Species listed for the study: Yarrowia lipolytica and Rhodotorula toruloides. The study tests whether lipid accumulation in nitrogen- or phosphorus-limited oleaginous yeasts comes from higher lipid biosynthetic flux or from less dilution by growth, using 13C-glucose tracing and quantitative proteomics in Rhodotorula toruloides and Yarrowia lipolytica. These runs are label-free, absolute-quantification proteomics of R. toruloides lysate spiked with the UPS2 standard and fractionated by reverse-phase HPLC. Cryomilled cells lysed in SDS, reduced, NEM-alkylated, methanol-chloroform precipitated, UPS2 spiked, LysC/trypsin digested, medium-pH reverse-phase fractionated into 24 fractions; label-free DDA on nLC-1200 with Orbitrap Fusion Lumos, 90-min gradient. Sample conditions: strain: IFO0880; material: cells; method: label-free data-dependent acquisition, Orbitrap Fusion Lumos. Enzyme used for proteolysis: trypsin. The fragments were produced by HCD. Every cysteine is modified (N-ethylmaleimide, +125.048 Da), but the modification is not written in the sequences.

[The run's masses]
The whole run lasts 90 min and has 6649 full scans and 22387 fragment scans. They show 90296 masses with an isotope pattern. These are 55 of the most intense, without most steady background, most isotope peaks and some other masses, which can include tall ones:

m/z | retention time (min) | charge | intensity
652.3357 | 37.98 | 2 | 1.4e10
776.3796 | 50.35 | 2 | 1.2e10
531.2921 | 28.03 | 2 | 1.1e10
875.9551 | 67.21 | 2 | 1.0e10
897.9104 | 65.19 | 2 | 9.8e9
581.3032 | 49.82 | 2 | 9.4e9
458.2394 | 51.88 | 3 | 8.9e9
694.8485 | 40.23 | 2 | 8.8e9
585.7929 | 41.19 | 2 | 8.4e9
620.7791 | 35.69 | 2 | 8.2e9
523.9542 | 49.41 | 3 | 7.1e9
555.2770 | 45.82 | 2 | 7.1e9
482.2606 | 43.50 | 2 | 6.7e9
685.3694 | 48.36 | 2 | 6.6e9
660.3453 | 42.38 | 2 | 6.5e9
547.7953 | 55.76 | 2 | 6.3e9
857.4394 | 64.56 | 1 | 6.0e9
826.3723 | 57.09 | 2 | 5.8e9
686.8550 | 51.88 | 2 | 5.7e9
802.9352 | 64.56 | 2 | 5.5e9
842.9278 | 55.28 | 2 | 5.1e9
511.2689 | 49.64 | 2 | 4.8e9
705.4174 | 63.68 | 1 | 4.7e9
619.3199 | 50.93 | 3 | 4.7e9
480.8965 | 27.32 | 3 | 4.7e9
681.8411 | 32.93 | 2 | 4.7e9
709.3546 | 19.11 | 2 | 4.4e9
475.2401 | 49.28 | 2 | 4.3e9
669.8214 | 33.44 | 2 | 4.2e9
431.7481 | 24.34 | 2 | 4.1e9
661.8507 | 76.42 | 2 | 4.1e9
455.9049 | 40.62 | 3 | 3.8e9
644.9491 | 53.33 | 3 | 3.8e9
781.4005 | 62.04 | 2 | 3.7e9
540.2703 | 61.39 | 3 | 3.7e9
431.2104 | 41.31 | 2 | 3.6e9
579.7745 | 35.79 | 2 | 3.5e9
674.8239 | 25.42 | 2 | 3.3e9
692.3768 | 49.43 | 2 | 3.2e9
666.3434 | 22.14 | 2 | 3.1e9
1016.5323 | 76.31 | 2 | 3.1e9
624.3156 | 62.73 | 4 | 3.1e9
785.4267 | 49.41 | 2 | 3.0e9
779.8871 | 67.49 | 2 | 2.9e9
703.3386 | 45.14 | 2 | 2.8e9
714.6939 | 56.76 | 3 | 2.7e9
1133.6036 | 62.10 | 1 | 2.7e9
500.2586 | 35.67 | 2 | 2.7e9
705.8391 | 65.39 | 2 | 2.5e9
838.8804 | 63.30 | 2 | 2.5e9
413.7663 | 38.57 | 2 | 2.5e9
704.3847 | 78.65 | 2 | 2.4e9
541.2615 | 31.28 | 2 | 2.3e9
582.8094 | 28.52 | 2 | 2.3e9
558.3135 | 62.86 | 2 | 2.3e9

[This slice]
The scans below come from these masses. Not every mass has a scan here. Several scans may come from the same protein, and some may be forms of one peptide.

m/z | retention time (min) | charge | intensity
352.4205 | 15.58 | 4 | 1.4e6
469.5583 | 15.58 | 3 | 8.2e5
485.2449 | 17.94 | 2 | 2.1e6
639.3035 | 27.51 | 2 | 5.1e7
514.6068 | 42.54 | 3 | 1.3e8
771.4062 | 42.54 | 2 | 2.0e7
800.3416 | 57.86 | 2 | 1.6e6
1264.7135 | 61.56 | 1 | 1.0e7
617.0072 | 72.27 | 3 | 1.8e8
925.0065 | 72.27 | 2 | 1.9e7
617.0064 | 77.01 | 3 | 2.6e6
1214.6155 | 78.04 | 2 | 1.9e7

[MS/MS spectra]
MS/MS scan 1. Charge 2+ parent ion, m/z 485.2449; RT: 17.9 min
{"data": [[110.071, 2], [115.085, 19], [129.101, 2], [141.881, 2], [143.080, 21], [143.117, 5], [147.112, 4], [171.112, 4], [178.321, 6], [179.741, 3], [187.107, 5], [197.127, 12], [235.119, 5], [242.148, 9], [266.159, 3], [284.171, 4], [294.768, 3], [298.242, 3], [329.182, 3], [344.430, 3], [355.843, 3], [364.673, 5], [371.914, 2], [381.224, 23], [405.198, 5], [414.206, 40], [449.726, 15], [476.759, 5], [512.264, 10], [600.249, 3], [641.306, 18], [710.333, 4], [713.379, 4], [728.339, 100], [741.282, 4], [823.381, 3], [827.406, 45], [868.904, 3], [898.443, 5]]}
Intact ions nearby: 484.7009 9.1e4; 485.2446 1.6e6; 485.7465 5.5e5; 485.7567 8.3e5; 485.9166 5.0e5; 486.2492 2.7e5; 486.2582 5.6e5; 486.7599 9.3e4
Proposed sequence: AAVSEMPHK
Conf.: 99%
Protein: Uncharacterized protein (FGENESH: predicted gene_1.60, A0A0K3C3Q0)
Peaks accounted for: immonium H at 110.071; a2 at 115.085; y1-H2O at 129.101; b2 at 143.080; int. AV-CO at 143.117; y1 at 147.112; int. AV at 171.112; int. VS at 187.107; int. PH at 235.119; b3 at 242.148; y2-H2O at 266.159; y2 at 284.171; b4 at 329.182; y6(2+) at 364.673; y3 at 381.224; y7-H2O(2+) at 405.198; y7(2+) at 414.206; y8(2+) at 449.726; y4 at 512.264; y5 at 641.306; y6-H2O at 710.333; y6 at 728.339; b8 at 823.381; y7 at 827.406; y8 at 898.443

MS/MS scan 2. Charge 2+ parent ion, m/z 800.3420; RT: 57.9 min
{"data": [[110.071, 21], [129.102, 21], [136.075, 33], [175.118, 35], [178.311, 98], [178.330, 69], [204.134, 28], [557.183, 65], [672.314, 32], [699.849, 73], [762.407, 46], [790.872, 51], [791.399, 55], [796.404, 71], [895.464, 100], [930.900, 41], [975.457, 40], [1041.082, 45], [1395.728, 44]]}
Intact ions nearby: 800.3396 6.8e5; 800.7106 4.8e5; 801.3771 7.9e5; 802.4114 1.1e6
Proposed sequence: no reliable match

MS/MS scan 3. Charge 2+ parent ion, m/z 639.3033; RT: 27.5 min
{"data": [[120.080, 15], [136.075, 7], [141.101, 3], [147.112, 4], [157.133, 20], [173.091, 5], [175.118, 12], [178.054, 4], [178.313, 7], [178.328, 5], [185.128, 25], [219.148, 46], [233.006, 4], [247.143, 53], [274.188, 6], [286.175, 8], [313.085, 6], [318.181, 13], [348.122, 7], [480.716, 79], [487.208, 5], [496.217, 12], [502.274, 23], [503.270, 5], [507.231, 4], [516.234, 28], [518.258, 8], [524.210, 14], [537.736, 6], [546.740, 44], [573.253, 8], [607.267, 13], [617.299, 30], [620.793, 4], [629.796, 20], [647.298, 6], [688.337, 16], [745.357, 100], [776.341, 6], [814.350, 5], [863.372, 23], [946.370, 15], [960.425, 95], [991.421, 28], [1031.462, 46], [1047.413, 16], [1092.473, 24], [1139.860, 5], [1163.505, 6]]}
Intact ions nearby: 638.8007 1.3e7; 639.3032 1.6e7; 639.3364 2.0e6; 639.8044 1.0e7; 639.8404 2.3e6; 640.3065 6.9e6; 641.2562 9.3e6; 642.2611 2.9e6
Proposed sequence: VFAPSEEQDGAK
Conf.: 99%
Protein: Uncharacterized protein (FGENESH: predicted gene_1.60, A0A0K3C3Q0)
Peaks accounted for: immonium F at 120.080; y1 at 147.112; a2 at 219.148; b2 at 247.143; b3 at 318.181; y9(2+) at 480.716; y10-H2O(2+) at 507.231; y10(2+) at 516.234; y5 at 518.258; y6 at 647.298; y7 at 776.341; y8 at 863.372; y9 at 960.425; y10 at 1031.462

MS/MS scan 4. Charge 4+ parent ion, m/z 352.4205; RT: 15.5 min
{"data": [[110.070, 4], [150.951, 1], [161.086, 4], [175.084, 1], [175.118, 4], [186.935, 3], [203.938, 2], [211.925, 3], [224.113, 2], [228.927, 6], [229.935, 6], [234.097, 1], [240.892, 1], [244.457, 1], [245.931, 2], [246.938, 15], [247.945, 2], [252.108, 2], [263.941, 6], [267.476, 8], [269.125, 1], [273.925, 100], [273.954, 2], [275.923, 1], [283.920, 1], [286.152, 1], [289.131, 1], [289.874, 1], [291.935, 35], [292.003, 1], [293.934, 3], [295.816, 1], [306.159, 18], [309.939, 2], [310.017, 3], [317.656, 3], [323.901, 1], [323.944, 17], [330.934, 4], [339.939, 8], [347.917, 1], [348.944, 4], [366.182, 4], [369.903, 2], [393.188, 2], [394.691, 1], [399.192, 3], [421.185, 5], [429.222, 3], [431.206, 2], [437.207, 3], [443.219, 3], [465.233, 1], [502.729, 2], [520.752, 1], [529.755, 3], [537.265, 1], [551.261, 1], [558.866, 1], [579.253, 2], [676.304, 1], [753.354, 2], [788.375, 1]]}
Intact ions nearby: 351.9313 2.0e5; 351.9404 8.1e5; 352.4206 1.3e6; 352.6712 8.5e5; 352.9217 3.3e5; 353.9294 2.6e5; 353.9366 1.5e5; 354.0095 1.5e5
Proposed sequence: PGGHERPPGTDMR
Conf.: 99%
Protein: WD40-repeat-containing domain protein (AAT19DRAFT_14871, A0A2T0A943)
Peaks accounted for: immonium H at 110.070; b4(2+) at 175.084; y1 at 175.118; b7(3+) at 244.457; y2-NH3 at 289.131; b9(3+) at 295.816; y2 at 306.159; b6(2+) at 317.656; precursor-H2O(4+) at 347.917; b7(2+) at 366.182; y10(3+) at 399.192; y3 at 421.185; y12(3+) at 437.207; b9(2+) at 443.219; y8(2+) at 465.233; y9-H2O(2+) at 520.752; y9(2+) at 529.755; b11(2+) at 551.261; y5 at 579.253; y6 at 676.304

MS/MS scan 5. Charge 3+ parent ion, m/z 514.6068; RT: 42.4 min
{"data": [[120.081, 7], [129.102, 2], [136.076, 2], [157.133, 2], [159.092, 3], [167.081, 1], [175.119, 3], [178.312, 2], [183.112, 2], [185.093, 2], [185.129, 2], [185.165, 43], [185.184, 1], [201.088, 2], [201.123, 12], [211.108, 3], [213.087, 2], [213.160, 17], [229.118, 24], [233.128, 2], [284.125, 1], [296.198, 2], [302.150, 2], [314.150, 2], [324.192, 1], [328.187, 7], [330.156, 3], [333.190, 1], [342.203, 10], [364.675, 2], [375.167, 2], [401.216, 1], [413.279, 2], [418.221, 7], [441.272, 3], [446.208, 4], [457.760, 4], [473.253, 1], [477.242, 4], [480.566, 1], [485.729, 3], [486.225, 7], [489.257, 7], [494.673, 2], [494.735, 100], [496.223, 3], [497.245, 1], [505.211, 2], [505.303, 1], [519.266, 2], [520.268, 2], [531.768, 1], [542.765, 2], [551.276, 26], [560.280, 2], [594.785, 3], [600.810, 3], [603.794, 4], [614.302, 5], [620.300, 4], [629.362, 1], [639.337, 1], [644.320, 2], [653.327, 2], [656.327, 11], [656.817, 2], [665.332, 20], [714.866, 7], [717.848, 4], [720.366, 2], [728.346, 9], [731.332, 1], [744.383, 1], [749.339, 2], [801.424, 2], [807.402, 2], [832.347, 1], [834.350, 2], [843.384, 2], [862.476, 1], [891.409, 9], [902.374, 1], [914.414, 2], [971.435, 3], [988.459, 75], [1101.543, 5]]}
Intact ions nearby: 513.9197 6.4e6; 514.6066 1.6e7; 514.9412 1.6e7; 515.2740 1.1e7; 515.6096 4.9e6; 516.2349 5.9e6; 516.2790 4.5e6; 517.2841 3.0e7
Proposed sequence: IVEVIPYNHNTSR
Conf.: 99%
Protein: cytochrome-b5 reductase (FGENESH: predicted gene_7.5, A0A0K3CDE6)
Peaks accounted for: immonium Y at 136.076; y1 at 175.119; a2 at 185.165; int. VE-CO at 201.123; int. VE-H2O at 211.108; b2 at 213.160; int. VE at 229.118; b3-H2O at 324.192; int. VEV at 328.187; b3 at 342.203; y6(2+) at 364.675; int. PYN at 375.167; a4 at 413.279; b4 at 441.272; y7(2+) at 446.208; y4 at 477.242; y8-H2O(2+) at 485.729; y8-NH3(2+) at 486.225; y8(2+) at 494.735; y9-NH3(2+) at 542.765; y9(2+) at 551.276; y10(2+) at 600.810; y5 at 614.302; y11-H2O(2+) at 656.327; y11-NH3(2+) at 656.817; y11(2+) at 665.332; y12(2+) at 714.866; y6 at 728.346; y7 at 891.409; y8-NH3 at 971.435; y8 at 988.459; y9 at 1101.543
Another precursor seems to contribute: KAELPEHEQGSVEMAGWR [z=4] - y3 at 418.221; y4 at 489.257; y5 at 620.300; y6 at 749.339

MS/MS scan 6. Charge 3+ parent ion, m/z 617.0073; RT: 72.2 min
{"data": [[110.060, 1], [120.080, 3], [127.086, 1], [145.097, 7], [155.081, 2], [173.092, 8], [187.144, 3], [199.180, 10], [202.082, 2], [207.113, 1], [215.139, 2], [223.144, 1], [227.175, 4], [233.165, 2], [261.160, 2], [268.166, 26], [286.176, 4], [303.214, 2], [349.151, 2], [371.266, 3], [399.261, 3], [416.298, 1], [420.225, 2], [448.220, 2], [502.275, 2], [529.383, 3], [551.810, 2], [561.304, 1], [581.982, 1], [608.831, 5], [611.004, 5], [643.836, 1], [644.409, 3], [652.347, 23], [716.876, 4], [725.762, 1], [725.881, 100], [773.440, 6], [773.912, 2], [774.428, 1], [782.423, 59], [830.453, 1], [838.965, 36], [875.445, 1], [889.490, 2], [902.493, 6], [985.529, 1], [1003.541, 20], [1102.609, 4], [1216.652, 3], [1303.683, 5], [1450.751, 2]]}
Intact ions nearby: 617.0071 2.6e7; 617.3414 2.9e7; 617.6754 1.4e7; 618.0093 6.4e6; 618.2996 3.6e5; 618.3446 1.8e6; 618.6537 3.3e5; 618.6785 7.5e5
Proposed sequence: ATLIFSNVTEEDILRK
Conf.: 99%
Protein: cytochrome-b5 reductase (FGENESH: predicted gene_7.5, A0A0K3CDE6)
Peaks accounted for: immonium F at 120.080; a2 at 145.097; b2-H2O at 155.081; b2 at 173.092; int. TL-CO at 187.144; int. LI-CO at 199.180; int. SN at 202.082; int. TL at 215.139; int. LI at 227.175; int. IF-CO at 233.165; int. IF at 261.160; b3-H2O at 268.166; b3 at 286.176; y2 at 303.214; int. FSN at 349.151; a4 at 371.266; b4 at 399.261; y3 at 416.298; int. FSNV at 448.220; y8(2+) at 502.275; y4 at 529.383; y9(2+) at 551.810; y10(2+) at 608.831; precursor-H2O(3+) at 611.004; y11-NH3(2+) at 643.836; y5 at 644.409; y11(2+) at 652.347; y12-H2O(2+) at 716.876; y12(2+) at 725.881; y13-NH3(2+) at 773.912; y13(2+) at 782.423; y14-NH3(2+) at 830.453; y14(2+) at 838.965; y15(2+) at 889.490; y7 at 902.493; y8-H2O at 985.529; y8 at 1003.541; y9 at 1102.609; y10 at 1216.652; y11 at 1303.683; y12 at 1450.751

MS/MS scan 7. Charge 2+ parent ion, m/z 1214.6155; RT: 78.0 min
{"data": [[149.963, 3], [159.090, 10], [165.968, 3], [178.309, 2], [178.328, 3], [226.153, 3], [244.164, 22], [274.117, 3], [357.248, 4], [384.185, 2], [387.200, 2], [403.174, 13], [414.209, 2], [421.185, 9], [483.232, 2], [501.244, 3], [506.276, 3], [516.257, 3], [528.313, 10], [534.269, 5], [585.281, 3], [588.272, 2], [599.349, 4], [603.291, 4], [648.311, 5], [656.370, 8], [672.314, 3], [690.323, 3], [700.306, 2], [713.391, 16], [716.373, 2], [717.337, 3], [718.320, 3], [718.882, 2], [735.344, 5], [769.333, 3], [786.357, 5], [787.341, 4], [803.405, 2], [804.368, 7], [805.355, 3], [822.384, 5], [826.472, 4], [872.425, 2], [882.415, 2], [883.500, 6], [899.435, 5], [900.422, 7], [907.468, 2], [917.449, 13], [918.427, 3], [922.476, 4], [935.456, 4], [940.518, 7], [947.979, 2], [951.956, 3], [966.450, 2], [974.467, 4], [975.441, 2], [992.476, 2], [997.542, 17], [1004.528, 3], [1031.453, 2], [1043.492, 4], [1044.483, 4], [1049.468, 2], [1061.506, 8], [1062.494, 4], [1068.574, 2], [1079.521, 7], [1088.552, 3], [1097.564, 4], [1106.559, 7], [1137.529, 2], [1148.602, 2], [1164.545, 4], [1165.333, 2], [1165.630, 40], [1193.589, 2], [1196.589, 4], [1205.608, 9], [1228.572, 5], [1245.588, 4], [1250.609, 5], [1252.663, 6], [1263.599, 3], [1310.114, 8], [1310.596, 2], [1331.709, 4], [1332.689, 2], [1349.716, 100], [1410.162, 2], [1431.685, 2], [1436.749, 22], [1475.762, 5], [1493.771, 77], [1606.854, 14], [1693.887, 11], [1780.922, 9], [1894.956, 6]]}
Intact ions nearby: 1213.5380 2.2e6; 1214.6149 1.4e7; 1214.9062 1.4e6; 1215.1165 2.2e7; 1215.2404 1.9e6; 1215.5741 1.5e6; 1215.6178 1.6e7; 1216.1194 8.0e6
Proposed sequence: FSWLNSSIGSPSPAGGGLGGAGNLPK
Conf.: 99%
Protein: Uncharacterized protein (FGENESH: predicted gene_1.60, A0A0K3C3Q0)
Peaks accounted for: immonium W at 159.090; y2-H2O at 226.153; y2 at 244.164; int. SW at 274.117; y3 at 357.248; int. SWL at 387.200; b3-H2O at 403.174; int. WLN at 414.209; b3 at 421.185; int. SWLN at 501.244; a4 at 506.276; b4-H2O at 516.257; y5 at 528.313; b4 at 534.269; y6 at 599.349; b5 at 648.311; y7 at 656.370; y8 at 713.391; b6-H2O at 717.337; b6-NH3 at 718.320; y17(2+) at 718.882; b6 at 735.344; b7-H2O at 804.368; b7-NH3 at 805.355; b7 at 822.384; y9 at 826.472; y10 at 883.500; a8 at 907.468; b8-H2O at 917.449; b8-NH3 at 918.427; b8 at 935.456; y11 at 940.518; y22(2+) at 947.979; b9-H2O at 974.467; b9-NH3 at 975.441; b9 at 992.476; y12 at 997.542; y23(2+) at 1004.528; b10-H2O at 1061.506; b10-NH3 at 1062.494; y13 at 1068.574; b10 at 1079.521; y24-H2O(2+) at 1088.552; y24(2+) at 1097.564; y14-NH3 at 1148.602; y14 at 1165.630; precursor-H2O(2+) at 1205.608; b12-H2O at 1245.588; y15 at 1252.663; b12 at 1263.599; y16-H2O at 1331.709; y16-NH3 at 1332.689; y16 at 1349.716; b14 at 1431.685; y17 at 1436.749; y18-H2O at 1475.762; y18 at 1493.771; y19 at 1606.854; y20 at 1693.887; y21 at 1780.922; y22 at 1894.956

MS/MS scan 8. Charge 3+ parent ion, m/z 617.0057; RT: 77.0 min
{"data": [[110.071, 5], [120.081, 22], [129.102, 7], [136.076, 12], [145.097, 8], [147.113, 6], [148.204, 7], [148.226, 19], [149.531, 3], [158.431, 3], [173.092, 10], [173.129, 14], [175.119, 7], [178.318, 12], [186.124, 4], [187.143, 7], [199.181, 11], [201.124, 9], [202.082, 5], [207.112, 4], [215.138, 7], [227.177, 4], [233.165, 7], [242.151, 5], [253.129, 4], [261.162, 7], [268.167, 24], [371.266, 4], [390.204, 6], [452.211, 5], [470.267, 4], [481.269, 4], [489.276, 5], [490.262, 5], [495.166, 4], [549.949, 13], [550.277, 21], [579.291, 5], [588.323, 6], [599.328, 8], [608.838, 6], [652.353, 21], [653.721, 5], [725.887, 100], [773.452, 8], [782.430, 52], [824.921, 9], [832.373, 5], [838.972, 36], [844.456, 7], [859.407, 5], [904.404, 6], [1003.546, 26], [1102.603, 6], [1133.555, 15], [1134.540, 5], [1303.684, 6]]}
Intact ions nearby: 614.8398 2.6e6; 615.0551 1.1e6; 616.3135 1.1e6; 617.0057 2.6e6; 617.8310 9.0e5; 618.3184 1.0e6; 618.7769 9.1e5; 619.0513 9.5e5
The same precursor as scan 6, but 5 min later. Shared peaks include scan 6's y8, y9, y10(2+), y11, y11(2+), y12(2+), y13(2+) and y14(2+).
Proposed sequence: ATLIFSNVTEEDILRK
Conf.: 99%
Protein: cytochrome-b5 reductase (FGENESH: predicted gene_7.5, A0A0K3CDE6)
Peaks accounted for: immonium F at 120.081; y1-H2O at 129.102; a2 at 145.097; y1 at 147.113; b2 at 173.092; int. VT-CO at 173.129; int. TL-CO at 187.143; int. LI-CO at 199.181; int. VT at 201.124; int. SN at 202.082; int. TL at 215.138; int. LI at 227.177; int. IF-CO at 233.165; int. IF at 261.162; b3-H2O at 268.167; y10(2+) at 608.838; y11(2+) at 652.353; y12(2+) at 725.887; y6 at 773.452; y13(2+) at 782.430; y14(2+) at 838.972; y8 at 1003.546; y9 at 1102.603; y11 at 1303.684

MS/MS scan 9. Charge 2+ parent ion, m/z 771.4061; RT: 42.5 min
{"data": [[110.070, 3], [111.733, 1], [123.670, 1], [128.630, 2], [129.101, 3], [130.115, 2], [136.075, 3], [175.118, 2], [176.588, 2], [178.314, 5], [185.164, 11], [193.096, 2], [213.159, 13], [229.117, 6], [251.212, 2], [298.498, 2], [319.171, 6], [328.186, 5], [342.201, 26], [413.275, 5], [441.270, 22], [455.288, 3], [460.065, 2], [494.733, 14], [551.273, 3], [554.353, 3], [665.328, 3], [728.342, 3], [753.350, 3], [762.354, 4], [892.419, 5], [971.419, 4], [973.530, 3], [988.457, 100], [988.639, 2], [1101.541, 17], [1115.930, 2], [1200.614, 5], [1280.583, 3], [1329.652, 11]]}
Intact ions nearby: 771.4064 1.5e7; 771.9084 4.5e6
Same neutral mass as scan 5, in a different charge state and at about the same time. Recurring here: that scan's b4, y1, y6, y8, y8(2+), y9, y9(2+) and y11(2+).
Proposed sequence: IVEVIPYNHNTSR
Conf.: 99%
Protein: cytochrome-b5 reductase (FGENESH: predicted gene_7.5, A0A0K3CDE6)
Peaks accounted for: immonium H at 110.070; immonium Y at 136.075; y1 at 175.118; a2 at 185.164; b2 at 213.159; int. VE at 229.117; int. VEV at 328.186; b3 at 342.201; a4 at 413.275; b4 at 441.270; y8(2+) at 494.733; y9(2+) at 551.273; b5 at 554.353; y11(2+) at 665.328; y6 at 728.342; y8 at 988.457; y9 at 1101.541; y10 at 1200.614; y11 at 1329.652

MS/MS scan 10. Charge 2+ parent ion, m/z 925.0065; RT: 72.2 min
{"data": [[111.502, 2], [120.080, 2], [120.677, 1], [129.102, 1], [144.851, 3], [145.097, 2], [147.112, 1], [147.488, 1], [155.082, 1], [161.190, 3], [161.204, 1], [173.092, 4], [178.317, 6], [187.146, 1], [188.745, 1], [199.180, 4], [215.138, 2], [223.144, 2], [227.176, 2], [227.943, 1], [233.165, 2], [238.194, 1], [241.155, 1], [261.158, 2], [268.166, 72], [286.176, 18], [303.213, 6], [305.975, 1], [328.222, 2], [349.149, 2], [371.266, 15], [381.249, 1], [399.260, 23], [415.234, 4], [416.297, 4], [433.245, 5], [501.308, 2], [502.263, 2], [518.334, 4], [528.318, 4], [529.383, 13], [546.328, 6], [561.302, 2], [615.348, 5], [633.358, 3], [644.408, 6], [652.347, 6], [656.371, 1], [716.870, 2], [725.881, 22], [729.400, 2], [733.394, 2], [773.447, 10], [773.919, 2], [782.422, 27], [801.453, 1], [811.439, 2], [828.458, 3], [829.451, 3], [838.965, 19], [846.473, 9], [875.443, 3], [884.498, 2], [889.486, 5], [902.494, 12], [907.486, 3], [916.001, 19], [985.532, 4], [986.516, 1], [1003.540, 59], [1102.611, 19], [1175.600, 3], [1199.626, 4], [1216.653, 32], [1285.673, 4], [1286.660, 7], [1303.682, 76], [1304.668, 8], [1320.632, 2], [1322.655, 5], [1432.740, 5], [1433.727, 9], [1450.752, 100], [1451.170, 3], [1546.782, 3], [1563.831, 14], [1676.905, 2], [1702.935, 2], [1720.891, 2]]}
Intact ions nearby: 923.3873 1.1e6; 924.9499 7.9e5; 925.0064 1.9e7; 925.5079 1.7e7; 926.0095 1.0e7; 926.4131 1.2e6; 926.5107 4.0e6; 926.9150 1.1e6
Same neutral mass as scan 6, at another charge and at about the same time. The peaks in common include scan 6's y10, y11, y11(2+), y12, y12(2+), y13(2+), y14(2+) and y15(2+).
Proposed sequence: ATLIFSNVTEEDILRK
Conf.: 99%
Protein: cytochrome-b5 reductase (FGENESH: predicted gene_7.5, A0A0K3CDE6)
Peaks accounted for: immonium F at 120.080; y1-H2O at 129.102; a2 at 145.097; y1 at 147.112; b2-H2O at 155.082; b2 at 173.092; int. TL-CO at 187.146; int. LI-CO at 199.180; int. TL at 215.138; int. LI at 227.176; int. IF-CO at 233.165; int. IF at 261.158; b3-H2O at 268.166; b3 at 286.176; y2 at 303.213; int. TLI at 328.222; int. FSN at 349.149; a4 at 371.266; b4-H2O at 381.249; b4 at 399.260; y3 at 416.297; a5 at 518.334; b5-H2O at 528.318; y4 at 529.383; b5 at 546.328; b6-H2O at 615.348; b6 at 633.358; y5 at 644.408; y11(2+) at 652.347; y12-H2O(2+) at 716.870; y12(2+) at 725.881; b7-H2O at 729.400; y6 at 773.447; y13(2+) at 782.422; b8-H2O at 828.458; b8-NH3 at 829.451; y14(2+) at 838.965; b8 at 846.473; y15(2+) at 889.486; y7 at 902.494; precursor-H2O(2+) at 916.001; y8-H2O at 985.532; y8-NH3 at 986.516; y8 at 1003.540; y9 at 1102.611; y10-NH3 at 1199.626; y10 at 1216.653; y11-H2O at 1285.673; y11-NH3 at 1286.660; y11 at 1303.682; b12 at 1320.632; y12-H2O at 1432.740; b13 at 1433.727; y12 at 1450.752; b14 at 1546.782; y13 at 1563.831; y14 at 1676.905

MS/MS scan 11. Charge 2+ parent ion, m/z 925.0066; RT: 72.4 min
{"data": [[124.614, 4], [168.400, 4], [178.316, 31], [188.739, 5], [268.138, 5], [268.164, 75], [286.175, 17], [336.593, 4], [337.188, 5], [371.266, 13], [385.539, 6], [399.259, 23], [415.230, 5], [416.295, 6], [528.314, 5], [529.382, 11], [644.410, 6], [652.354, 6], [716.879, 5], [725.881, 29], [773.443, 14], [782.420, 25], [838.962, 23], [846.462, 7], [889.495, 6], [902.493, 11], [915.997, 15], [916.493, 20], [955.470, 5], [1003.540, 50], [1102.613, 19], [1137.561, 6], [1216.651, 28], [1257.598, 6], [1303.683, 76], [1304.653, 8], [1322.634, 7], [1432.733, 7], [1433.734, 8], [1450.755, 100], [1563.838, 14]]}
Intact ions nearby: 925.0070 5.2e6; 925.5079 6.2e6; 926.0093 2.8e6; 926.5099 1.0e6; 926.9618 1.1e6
Same precursor as scan 10 and at about the same time. The peaks in common include scan 10's y11, y11(2+), y12, y12(2+), y13, y13(2+), y14(2+) and y15(2+).
Proposed sequence: ATLIFSNVTEEDILRK
Conf.: 99%
Protein: cytochrome-b5 reductase (FGENESH: predicted gene_7.5, A0A0K3CDE6)
Peaks accounted for: b3-H2O at 268.164; b3 at 286.175; a4 at 371.266; b4 at 399.259; y3 at 416.295; b5-H2O at 528.314; y4 at 529.382; y5 at 644.410; y11(2+) at 652.354; y12-H2O(2+) at 716.879; y12(2+) at 725.881; y6 at 773.443; y13(2+) at 782.420; y14(2+) at 838.962; b8 at 846.462; y15(2+) at 889.495; y7 at 902.493; precursor-H2O(2+) at 915.997; precursor-NH3(2+) at 916.493; y8 at 1003.540; y9 at 1102.613; y10 at 1216.651; y11 at 1303.683; y12-H2O at 1432.733; b13 at 1433.734; y12 at 1450.755; y13 at 1563.838

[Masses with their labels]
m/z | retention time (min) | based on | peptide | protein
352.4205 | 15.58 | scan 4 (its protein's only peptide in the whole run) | PGGHERPPGTDMR | WD40-repeat-containing domain protein (A0A2T0A943) (rests on one peptide)
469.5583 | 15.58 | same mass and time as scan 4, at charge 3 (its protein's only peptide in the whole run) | PGGHERPPGTDMR | WD40-repeat-containing domain protein (A0A2T0A943) (rests on one peptide)
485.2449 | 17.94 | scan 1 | AAVSEMPHK | Uncharacterized protein (A0A0K3C3Q0)
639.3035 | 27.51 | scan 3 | VFAPSEEQDGAK | Uncharacterized protein (A0A0K3C3Q0)
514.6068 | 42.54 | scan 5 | IVEVIPYNHNTSR | cytochrome-b5 reductase (A0A0K3CDE6)
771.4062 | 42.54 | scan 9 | IVEVIPYNHNTSR | cytochrome-b5 reductase (A0A0K3CDE6)
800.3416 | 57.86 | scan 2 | not assigned | -
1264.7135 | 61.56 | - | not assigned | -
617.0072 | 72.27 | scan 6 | ATLIFSNVTEEDILRK | cytochrome-b5 reductase (A0A0K3CDE6)
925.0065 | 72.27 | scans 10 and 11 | ATLIFSNVTEEDILRK | cytochrome-b5 reductase (A0A0K3CDE6)
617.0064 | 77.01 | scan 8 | ATLIFSNVTEEDILRK | cytochrome-b5 reductase (A0A0K3CDE6)
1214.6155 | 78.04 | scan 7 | FSWLNSSIGSPSPAGGGLGGAGNLPK | Uncharacterized protein (A0A0K3C3Q0)

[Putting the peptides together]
- Scans 1, 3 and 7: 3 peptides of Uncharacterized protein (FGENESH: predicted gene_1.60, A0A0K3C3Q0). These scans cover residues 299-324, 547-555 and 1242-1253 of its 1420 residues.
- Scans 5, 6, 8, 9, 10 and 11: 2 peptides of cytochrome-b5 reductase (FGENESH: predicted gene_7.5, A0A0K3CDE6). These scans cover residues 114-126 and 252-267 of its 368 residues.